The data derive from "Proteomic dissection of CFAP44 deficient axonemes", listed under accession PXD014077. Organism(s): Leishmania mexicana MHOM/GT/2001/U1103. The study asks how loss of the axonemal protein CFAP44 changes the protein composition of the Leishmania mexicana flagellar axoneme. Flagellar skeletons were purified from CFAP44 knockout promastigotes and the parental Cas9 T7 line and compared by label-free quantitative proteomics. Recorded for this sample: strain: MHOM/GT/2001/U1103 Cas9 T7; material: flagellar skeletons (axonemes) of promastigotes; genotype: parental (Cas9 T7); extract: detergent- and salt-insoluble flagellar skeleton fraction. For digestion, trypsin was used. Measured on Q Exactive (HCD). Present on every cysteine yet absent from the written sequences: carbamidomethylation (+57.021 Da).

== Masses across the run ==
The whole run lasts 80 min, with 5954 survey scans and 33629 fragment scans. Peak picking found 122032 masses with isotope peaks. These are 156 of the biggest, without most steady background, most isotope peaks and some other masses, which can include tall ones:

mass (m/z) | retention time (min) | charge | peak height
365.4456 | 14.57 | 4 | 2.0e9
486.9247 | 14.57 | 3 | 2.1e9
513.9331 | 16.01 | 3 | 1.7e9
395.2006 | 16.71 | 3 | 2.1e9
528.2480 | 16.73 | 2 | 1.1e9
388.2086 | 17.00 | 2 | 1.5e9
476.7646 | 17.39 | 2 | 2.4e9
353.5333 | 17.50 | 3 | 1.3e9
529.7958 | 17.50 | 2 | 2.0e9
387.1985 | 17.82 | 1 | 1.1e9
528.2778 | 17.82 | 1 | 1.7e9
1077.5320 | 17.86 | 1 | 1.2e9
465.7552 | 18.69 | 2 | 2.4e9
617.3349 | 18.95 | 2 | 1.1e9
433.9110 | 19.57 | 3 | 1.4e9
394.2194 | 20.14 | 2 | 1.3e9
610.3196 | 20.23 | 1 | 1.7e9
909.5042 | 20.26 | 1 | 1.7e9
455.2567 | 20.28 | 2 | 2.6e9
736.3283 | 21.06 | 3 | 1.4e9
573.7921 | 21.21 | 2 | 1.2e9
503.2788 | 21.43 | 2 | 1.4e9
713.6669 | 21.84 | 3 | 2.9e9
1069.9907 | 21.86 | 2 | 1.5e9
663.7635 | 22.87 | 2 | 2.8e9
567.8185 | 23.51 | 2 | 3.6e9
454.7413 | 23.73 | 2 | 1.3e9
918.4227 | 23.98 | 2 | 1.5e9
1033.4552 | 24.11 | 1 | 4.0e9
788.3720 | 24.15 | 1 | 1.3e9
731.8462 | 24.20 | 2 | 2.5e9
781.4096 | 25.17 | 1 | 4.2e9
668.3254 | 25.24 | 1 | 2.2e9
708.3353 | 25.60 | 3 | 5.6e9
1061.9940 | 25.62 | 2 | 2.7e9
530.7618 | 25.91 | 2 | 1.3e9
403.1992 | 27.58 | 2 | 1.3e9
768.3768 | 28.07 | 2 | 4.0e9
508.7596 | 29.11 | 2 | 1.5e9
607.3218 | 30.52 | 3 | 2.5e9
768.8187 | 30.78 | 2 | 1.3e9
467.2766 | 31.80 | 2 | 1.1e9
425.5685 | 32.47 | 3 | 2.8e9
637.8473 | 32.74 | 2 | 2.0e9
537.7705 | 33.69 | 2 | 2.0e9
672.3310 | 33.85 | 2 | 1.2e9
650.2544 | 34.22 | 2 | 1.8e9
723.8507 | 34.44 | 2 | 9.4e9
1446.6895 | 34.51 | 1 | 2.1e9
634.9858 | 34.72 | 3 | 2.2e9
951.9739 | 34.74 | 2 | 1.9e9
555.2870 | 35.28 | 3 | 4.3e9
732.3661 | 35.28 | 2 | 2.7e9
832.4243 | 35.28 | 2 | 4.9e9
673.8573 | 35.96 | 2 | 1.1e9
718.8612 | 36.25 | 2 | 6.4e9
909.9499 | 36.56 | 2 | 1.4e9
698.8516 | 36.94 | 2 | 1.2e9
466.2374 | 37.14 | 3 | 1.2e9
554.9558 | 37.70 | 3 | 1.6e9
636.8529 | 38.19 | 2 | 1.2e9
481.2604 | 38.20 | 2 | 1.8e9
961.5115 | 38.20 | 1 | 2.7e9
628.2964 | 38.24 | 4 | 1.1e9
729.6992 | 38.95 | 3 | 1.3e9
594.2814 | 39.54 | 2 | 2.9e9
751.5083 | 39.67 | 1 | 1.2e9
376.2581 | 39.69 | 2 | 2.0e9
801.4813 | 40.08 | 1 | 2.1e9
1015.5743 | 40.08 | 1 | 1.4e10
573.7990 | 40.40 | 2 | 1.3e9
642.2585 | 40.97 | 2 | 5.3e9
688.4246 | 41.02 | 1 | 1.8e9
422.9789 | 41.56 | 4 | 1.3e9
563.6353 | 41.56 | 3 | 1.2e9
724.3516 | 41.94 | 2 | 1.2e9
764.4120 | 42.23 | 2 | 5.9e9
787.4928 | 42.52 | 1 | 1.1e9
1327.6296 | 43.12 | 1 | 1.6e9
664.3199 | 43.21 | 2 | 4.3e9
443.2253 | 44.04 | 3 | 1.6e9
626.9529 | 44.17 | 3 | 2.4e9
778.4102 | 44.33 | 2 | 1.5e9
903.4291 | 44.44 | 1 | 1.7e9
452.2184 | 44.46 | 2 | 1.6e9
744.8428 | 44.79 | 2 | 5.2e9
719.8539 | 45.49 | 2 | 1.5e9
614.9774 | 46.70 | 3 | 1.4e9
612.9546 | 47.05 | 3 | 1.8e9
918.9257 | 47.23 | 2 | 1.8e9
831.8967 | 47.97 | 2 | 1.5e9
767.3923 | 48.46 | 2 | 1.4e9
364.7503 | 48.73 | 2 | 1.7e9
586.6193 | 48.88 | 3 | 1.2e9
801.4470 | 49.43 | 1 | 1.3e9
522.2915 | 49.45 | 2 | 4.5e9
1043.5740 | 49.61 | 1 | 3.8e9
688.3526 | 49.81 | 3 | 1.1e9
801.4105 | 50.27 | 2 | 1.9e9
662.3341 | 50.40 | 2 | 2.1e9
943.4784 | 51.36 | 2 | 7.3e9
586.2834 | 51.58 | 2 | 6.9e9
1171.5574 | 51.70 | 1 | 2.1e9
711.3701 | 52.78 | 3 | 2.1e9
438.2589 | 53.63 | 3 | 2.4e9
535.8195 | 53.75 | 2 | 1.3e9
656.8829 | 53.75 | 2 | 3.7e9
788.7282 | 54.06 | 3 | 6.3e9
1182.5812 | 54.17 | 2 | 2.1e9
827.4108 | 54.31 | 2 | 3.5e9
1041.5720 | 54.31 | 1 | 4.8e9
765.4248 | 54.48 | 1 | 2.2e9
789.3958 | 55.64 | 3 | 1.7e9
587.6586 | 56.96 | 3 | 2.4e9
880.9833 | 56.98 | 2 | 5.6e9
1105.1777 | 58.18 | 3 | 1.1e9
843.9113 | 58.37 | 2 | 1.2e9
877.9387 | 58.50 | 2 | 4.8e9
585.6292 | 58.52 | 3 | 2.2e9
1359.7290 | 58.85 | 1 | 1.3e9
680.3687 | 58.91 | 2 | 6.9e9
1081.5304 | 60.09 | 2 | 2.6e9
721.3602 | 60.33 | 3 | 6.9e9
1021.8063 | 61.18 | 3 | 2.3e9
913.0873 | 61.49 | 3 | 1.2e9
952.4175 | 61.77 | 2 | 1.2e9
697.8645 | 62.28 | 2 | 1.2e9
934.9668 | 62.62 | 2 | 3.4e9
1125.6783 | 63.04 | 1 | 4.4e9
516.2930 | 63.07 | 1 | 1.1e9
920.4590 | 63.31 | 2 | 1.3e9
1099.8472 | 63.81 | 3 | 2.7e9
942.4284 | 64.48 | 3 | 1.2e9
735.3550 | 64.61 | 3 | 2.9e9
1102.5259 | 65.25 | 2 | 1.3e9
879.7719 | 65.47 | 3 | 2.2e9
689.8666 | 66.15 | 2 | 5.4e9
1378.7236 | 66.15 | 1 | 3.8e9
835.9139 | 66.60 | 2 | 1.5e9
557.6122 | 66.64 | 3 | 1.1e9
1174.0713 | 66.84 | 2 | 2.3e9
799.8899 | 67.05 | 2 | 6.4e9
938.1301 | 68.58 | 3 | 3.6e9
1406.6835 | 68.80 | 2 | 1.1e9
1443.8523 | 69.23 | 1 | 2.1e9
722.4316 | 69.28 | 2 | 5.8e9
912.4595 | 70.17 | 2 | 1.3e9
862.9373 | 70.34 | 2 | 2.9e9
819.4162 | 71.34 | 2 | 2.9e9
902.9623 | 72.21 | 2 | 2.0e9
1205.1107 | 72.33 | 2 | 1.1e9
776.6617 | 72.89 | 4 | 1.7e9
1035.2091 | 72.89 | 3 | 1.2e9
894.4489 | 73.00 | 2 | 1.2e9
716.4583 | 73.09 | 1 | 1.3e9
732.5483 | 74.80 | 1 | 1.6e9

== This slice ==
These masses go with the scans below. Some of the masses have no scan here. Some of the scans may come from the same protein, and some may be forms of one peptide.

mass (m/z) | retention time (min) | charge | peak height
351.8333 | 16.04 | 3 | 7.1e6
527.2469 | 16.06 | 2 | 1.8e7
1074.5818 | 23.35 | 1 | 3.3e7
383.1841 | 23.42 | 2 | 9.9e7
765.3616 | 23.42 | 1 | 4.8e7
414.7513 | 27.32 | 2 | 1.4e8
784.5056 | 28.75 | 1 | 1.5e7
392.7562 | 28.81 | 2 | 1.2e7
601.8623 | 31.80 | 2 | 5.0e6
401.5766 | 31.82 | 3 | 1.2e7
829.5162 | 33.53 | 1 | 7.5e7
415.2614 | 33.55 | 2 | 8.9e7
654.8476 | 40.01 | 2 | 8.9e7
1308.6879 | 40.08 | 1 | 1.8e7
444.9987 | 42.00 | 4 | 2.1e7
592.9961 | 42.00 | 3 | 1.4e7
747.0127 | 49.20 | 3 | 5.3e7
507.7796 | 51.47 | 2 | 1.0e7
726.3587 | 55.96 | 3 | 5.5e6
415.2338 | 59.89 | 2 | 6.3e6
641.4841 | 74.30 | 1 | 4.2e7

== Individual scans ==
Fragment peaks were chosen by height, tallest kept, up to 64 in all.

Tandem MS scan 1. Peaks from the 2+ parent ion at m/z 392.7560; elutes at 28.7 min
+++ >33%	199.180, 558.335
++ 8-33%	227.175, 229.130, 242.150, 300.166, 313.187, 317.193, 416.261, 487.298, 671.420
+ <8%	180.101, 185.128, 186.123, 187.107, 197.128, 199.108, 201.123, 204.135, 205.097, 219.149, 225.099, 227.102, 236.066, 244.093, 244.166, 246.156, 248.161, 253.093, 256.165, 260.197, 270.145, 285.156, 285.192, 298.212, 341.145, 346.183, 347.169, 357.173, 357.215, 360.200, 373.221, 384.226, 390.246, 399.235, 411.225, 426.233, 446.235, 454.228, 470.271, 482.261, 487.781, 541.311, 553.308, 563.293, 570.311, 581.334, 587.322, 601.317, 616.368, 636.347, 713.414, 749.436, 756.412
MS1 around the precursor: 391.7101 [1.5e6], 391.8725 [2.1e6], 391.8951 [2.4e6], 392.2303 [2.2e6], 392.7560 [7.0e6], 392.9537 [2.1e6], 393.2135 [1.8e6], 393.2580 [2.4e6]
Fragment ions: y2+ +AR = 246.156; y3+ +A = 317.193; y4+ +V = 416.261; y5+ +A = 487.298; y6+ +A = 558.335; y7+ +L = 671.420; b2+ +IL = 227.175; b3+ +A = 298.212; y2-NH3+ = 229.130; y3-NH3+ = 300.166; y4-NH3+ = 399.235; y5-NH3+ = 470.271; y6-NH3+ = 541.311; a2+ = 199.180; int. LA = 185.128; int. AAV = 242.150; int. LAA = 256.165; int. AAVA = 313.187
Best candidate: ILAAVAAR - 0.99

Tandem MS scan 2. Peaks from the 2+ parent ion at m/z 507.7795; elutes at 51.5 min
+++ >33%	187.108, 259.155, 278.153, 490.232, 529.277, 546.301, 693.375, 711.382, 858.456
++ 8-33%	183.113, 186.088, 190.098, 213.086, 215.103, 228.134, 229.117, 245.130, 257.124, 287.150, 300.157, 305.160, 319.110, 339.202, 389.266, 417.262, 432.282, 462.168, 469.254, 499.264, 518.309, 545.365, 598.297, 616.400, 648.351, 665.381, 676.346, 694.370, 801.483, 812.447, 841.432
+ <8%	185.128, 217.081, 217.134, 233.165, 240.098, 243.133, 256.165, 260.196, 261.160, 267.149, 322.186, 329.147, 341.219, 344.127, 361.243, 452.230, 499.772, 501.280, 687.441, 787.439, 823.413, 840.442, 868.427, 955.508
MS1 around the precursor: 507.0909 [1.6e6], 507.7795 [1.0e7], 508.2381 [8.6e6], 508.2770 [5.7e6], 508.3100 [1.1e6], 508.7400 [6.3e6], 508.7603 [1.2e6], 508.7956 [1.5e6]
Fragment ions: y2+ +FR = 322.186; y3+ +F = 469.254; y4+ +E = 598.297; y5+ +I = 711.382; y6+ +F = 858.456; b3+ +RFI = 417.262; b4+ +E = 546.301; b5+ +F = 693.375; b6+ +F = 840.442; y2-NH3+ = 305.160; y3-NH3+ = 452.230; y6-NH3+ = 841.432; b2-NH3+ = 287.150; b4-NH3+ = 529.277; b5-NH3+ = 676.346; b6-NH3+ = 823.413; a3+ = 389.266; a4+ = 518.309; a5+ = 665.381; a6+ = 812.447; precursor-NH3++ = 499.264
Best candidate: RFIEFFR - 0.99

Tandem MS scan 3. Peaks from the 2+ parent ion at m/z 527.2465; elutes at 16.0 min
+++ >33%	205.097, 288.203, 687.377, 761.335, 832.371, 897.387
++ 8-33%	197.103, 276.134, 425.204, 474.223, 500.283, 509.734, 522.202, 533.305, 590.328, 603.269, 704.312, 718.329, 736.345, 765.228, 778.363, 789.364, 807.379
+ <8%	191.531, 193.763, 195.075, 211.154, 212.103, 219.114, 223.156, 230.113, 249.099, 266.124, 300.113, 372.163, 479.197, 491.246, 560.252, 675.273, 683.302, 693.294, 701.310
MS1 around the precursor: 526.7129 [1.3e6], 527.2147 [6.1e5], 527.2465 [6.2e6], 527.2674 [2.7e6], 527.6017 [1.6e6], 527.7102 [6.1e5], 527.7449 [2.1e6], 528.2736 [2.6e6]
Fragment ions: y3+ +CRR = 491.246; y6+ +GTE = 778.363; y7++ +A = 425.204; b2+ +GF = 205.097; b3+ +A = 276.134; y3-NH3+ = 474.223; y4-NH3+ = 603.269; y5-NH3+ = 704.312; y6-NH3+ = 761.335; y7-NH3+ = 832.371; int. AGT-H2O = 212.103; int. FA = 219.114; int. AGT = 230.113
Best candidate: GFAGTECRR - 0.90

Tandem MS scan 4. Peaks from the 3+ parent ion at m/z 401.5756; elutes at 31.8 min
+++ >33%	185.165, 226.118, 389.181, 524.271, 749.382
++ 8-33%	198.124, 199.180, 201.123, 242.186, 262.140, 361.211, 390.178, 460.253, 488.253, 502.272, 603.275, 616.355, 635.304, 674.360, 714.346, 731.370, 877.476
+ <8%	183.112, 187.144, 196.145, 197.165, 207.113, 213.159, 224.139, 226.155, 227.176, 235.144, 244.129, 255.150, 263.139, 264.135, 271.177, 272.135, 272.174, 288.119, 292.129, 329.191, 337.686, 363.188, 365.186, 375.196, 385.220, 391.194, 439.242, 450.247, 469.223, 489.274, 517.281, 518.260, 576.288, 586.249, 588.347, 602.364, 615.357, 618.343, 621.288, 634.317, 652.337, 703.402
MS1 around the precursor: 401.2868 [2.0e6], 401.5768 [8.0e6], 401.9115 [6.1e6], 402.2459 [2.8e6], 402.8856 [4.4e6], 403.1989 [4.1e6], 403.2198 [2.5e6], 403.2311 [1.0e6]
Fragment ions: y2+ +DK = 262.140; y3+ +V = 361.211; y4+ +Y = 524.271; y6+ +PQ = 749.382; y6++ = 375.196; y7+ +K = 877.476; y7++ = 439.242; b2+ +VL = 213.159; y2-H2O+ = 244.129; y5-H2O+ = 634.317; y5-NH3+ = 635.304; y6-H2O+ = 731.370; a2+ = 185.165; int. PQY = 389.181; int. QYV = 391.194; int. PQYV = 488.253; int. PQYVD = 603.275
Best candidate: VLLKPQYVDK - 0.99

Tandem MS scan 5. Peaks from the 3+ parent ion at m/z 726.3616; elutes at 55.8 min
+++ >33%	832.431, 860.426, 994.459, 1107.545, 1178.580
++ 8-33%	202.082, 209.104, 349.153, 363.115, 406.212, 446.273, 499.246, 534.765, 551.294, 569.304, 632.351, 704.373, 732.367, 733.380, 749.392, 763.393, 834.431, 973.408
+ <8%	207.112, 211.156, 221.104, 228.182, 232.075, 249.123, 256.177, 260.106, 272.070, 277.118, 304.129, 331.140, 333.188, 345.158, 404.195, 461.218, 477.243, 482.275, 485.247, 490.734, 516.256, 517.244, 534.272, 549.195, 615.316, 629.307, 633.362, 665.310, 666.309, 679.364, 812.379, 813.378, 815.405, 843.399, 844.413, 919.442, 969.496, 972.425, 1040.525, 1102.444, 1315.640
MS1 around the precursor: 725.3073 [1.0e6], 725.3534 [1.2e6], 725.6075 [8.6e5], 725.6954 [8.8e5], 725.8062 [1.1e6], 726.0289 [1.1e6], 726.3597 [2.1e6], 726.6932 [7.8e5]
Fragment ions: -
Best candidate: unidentified
Several fragments fit a peptide of similar m/z: NSFECFMQCVK, charge 2, m/z 725.30; its peaks: b2+ = 202.082; b3+ = 349.153; y3+ = 406.212; y4+ = 534.272; y5+ = 665.310; y6+ = 812.379

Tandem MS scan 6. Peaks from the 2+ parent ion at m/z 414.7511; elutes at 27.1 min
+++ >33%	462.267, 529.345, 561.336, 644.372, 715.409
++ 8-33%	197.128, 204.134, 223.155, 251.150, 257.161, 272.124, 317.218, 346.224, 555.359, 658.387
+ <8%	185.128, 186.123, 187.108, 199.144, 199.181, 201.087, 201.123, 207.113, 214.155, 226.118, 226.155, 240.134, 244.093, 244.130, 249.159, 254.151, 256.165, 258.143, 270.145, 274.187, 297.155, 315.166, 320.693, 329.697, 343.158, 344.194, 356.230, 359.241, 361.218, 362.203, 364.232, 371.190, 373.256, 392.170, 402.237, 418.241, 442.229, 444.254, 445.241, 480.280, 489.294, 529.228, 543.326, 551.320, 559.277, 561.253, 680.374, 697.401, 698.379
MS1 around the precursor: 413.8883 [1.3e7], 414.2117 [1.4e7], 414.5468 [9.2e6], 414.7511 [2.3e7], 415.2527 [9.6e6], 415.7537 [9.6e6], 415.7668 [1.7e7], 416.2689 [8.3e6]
Fragment ions: y2+ +VR = 274.187; y3+ +S = 361.218; y4+ +T = 462.267; y5+ +V = 561.336; y6+ +P = 658.387; y6++ = 329.697; y7+ +G = 715.409; y2-NH3+ = 257.161; y3-NH3+ = 344.194; y4-H2O+ = 444.254; y4-NH3+ = 445.241; y5-H2O+ = 543.326; y6-H2O++ = 320.693; y7-H2O+ = 697.401; y7-NH3+ = 698.379; int. SV = 187.108; int. PV = 197.128; int. VT = 201.123; int. GPV = 254.151
Best candidate: IGPVTSVR - 0.90

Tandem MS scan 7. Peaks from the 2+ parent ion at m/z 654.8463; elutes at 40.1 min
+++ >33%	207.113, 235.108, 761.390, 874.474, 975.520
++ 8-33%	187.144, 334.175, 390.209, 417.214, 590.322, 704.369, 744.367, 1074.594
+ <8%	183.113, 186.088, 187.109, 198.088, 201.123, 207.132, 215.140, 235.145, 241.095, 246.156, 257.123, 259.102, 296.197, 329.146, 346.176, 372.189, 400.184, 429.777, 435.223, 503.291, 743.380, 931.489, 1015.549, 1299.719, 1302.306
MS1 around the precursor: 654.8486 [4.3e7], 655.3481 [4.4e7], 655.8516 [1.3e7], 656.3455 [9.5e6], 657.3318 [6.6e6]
Fragment ions: y2+ +AR = 246.156; y4+ +GS = 390.209; y5+ +I = 503.291; y6+ +S = 590.322; y7+ +N = 704.369; y8+ +G = 761.390; y9+ +I = 874.474; y10+ +T = 975.520; y11+ +V = 1074.594; b2+ +AY = 235.108; b3+ +V = 334.175; b4+ +T = 435.223; y8-H2O+ = 743.380; y8-NH3+ = 744.367; y8-H2O++ = 372.189; b4-H2O+ = 417.214; a2+ = 207.113; int. VT-H2O = 183.113; int. TI-CO = 187.144; int. VT = 201.123; int. TI = 215.140; int. GNS = 259.102
Best candidate: AYVTIGNSIGSAR - 0.99

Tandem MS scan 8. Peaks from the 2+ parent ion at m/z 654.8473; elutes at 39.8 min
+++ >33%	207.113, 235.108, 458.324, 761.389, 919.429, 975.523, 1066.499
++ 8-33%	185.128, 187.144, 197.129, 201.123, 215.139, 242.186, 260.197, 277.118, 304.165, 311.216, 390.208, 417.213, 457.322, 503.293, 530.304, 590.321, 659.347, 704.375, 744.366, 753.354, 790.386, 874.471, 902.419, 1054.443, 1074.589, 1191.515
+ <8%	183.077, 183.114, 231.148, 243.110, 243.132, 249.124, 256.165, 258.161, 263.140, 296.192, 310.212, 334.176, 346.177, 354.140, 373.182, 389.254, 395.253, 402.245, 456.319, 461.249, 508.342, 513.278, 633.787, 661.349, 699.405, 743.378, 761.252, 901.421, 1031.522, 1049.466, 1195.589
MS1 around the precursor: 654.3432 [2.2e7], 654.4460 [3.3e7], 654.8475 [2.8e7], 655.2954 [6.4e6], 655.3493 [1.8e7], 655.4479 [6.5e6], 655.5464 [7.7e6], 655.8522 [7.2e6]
The same precursor as scan 7 and at about the same time. The peaks in common include scan 7's y4+, y5+, y6+, y7+, y8+, y9+, y10+ and y11+.
Fragment ions: y4+ = 390.208; y5+ +I = 503.293; y6+ +S = 590.321; y7+ +N = 704.375; y8+ +G = 761.389; y9+ +I = 874.471; y10+ +T = 975.523; y11+ +V = 1074.589; b2+ +AY = 235.108; b3+ +V = 334.176; y4-NH3+ = 373.182; y8-H2O+ = 743.378; y8-NH3+ = 744.366; b4-H2O+ = 417.213; a2+ = 207.113; int. VT-H2O = 183.114; int. TI-CO = 187.144; int. TI-H2O = 197.129; int. VT = 201.123; int. TI = 215.139; int. YV = 263.140
Best candidate: AYVTIGNSIGSAR - 0.99

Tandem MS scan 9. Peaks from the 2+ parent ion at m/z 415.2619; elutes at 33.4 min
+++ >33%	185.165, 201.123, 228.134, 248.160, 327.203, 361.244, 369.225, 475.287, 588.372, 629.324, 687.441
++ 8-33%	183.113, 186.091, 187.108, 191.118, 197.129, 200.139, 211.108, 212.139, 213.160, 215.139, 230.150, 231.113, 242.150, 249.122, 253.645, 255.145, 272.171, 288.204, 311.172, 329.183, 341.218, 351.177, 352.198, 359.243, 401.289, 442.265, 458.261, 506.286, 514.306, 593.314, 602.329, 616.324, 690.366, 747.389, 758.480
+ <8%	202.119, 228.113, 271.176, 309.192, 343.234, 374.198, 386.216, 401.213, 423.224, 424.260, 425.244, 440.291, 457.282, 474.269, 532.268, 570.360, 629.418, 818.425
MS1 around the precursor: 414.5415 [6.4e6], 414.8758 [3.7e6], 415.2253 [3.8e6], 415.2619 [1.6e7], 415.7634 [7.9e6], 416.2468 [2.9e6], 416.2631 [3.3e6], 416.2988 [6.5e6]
Fragment ions: y2+ +TK = 248.160; y3+ +L = 361.244; y4+ +N = 475.287; y5+ +I = 588.372; y6+ +V = 687.441; y7+ +A = 758.480; b3+ +AAV = 242.150; y2-H2O+ = 230.150; y3-H2O+ = 343.234; y4-H2O+ = 457.282; y4-NH3+ = 458.261; y5-H2O+ = 570.360; int. NLT-H2O = 311.172; int. VIN = 327.203; int. NLT = 329.183; int. INL = 341.218; int. INLT = 442.265
Best candidate: AAVINLTK - 0.99
Probable second peptide in the scan: EFFAGPSHPPR, charge 3, m/z 414.54; its peaks: y2+ = 272.171; y3+ = 369.225; y4+ = 506.286; y5+ = 593.314; y6+ = 690.366; y7+ = 747.389; y8+ = 818.425

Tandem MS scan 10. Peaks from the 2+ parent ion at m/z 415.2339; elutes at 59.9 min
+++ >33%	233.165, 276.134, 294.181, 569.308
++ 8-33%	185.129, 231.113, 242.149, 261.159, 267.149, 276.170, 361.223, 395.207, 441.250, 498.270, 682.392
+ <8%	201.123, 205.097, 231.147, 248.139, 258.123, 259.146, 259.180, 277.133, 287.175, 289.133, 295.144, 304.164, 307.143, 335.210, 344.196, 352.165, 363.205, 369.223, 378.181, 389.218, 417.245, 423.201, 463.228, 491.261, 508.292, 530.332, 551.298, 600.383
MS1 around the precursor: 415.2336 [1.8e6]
Fragment ions: y2+ +FK = 294.181; y3+ +F = 441.250; y4+ +G = 498.270; y5+ +A = 569.308; y6+ +L = 682.392; b2+ +FL = 261.159; b4+ +AG = 389.218; y2-H2O+ = 276.170; a2+ = 233.165; a4+ = 361.223; int. LA = 185.129; int. GF = 205.097; int. LAG = 242.149; int. FF-CO = 267.149; int. AGF = 276.134; int. FF = 295.144; int. GFF = 352.165; int. AGFF = 423.201
Best candidate: FLAGFFK - 0.99

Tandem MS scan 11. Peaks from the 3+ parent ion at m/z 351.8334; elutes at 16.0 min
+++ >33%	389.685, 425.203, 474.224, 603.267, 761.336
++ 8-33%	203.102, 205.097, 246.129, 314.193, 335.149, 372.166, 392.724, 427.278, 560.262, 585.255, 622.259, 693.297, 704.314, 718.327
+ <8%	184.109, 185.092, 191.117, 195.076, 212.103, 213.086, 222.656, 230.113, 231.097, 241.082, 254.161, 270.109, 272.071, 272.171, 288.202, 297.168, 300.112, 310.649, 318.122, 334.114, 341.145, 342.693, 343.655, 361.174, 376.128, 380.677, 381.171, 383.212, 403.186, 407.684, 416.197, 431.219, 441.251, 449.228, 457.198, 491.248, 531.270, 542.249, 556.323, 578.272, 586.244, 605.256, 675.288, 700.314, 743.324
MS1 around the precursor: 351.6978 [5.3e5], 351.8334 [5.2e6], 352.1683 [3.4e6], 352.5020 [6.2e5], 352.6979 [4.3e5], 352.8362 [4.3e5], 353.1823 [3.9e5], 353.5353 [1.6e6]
The same neutral mass as scan 3, in a different charge state and at about the same time. Shared peaks include scan 3's b2+, y3+ and y7++.
Fragment ions: y3+ +CRR = 491.248; y3++ = 246.129; y4++ +E = 310.649; y5++ +T = 361.174; y6++ +G = 389.685; y7++ +A = 425.203; b2+ +GF = 205.097; y2-NH3+ = 314.193; y3-NH3+ = 474.224; y4-NH3+ = 603.267; y5-NH3+ = 704.314; y6-NH3+ = 761.336; y6-H2O++ = 380.677; y6-NH3++ = 381.171; int. TE-CO = 203.102; int. AGT-H2O = 212.103; int. TE-H2O = 213.086; int. AGT = 230.113; int. TE = 231.097
Best candidate: GFAGTECRR - 0.99

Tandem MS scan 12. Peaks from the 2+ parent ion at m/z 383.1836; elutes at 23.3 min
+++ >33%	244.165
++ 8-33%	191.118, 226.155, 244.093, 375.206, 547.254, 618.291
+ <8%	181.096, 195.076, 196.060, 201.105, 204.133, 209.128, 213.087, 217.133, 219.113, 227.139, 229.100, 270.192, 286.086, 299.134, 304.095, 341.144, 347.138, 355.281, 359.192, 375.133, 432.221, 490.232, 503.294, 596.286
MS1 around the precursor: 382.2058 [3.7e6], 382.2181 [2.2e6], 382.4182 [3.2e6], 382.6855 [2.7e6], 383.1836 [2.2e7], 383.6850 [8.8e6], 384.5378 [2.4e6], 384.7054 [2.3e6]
Fragment ions: y2+ +PK = 244.165; y3+ +M = 375.206; y4+ +D = 490.232; y5+ +G = 547.254; y6+ +A = 618.291; b2+ +FA = 219.113; y2-H2O+ = 226.155; y2-NH3+ = 227.139; b2-H2O+ = 201.105; a2+ = 191.118; int. MP = 229.100; int. AGD = 244.093; int. GDM = 304.095; int. AGDM = 375.133
Best candidate: FAGDMPK - 0.99

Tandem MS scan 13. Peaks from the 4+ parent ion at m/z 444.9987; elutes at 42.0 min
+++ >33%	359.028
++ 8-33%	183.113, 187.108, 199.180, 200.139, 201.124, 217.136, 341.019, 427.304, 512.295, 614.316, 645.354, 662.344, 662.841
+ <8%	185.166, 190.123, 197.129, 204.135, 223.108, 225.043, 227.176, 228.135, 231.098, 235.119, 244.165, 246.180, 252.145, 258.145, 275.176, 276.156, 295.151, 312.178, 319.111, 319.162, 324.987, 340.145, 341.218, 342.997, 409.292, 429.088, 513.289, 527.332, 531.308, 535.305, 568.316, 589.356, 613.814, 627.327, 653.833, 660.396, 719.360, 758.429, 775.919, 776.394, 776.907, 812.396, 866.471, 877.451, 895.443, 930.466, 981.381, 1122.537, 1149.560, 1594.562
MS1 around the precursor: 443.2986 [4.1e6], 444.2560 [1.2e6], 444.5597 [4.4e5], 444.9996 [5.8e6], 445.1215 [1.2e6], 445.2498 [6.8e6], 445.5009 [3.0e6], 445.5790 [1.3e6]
Fragment ions: y2+ +HR = 312.178; y4+ +TV = 512.295; y5+ +D = 627.327; y10++ = 613.814; y11++ +P = 662.344; b2+ +II = 227.176; b3+ +N = 341.218; y2-NH3+ = 295.151; y7-NH3+ = 895.443; y11-NH3++ = 653.833; a2+ = 199.180; y11++ iso1 = 662.841
Best candidate: IINLPSNLERDTVHR - 0.99

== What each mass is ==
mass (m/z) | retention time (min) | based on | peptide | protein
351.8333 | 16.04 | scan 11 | GFAGTECRR | Glycosomal membrane protein (E9B047)
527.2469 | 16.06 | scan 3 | GFAGTECRR | Glycosomal membrane protein (E9B047)
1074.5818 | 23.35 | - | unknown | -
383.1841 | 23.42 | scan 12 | FAGDMPK | Glycosomal membrane protein (E9B047)
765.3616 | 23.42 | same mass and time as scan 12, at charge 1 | FAGDMPK | Glycosomal membrane protein (E9B047)
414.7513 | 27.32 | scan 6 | IGPVTSVR | -
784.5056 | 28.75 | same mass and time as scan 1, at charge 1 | ILAAVAAR | Glycosomal membrane protein (E9B047)
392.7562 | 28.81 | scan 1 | ILAAVAAR | Glycosomal membrane protein (E9B047)
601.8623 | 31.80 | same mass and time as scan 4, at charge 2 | VLLKPQYVDK | Ribonuclease L inhibitor (E9AV37)
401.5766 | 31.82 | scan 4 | VLLKPQYVDK | Ribonuclease L inhibitor (E9AV37)
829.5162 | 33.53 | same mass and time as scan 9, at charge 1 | AAVINLTK | Glycosomal membrane protein (E9B047)
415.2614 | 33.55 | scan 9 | AAVINLTK | Glycosomal membrane protein (E9B047)
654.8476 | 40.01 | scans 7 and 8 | AYVTIGNSIGSAR | Glycosomal membrane protein (E9B047)
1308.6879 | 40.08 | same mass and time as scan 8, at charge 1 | AYVTIGNSIGSAR | Glycosomal membrane protein (E9B047)
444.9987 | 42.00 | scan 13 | IINLPSNLERDTVHR | Ribonuclease L inhibitor (E9AV37)
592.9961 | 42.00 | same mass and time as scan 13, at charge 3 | IINLPSNLERDTVHR | Ribonuclease L inhibitor (E9AV37)
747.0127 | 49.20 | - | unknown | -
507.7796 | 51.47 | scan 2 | RFIEFFR | Glycosomal membrane protein (E9B047)
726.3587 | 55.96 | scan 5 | unknown | -
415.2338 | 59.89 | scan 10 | FLAGFFK | Glycosomal membrane protein (E9B047)
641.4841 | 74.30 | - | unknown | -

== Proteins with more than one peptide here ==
- Scans 1, 2, 3, 7, 8, 9, 10, 11 and 12: 7 peptides of Glycosomal membrane protein (LMXM_28_2260, E9B047). These scans cover residues 23-37, 45-57, 65-71, 83-97 and 169-176 of its 222 residues.
- Scans 4 and 13: 2 peptides of Ribonuclease L inhibitor (LMXM_21_0710, E9AV37). These scans cover residues 80-94 and 174-183 of its 659 residues.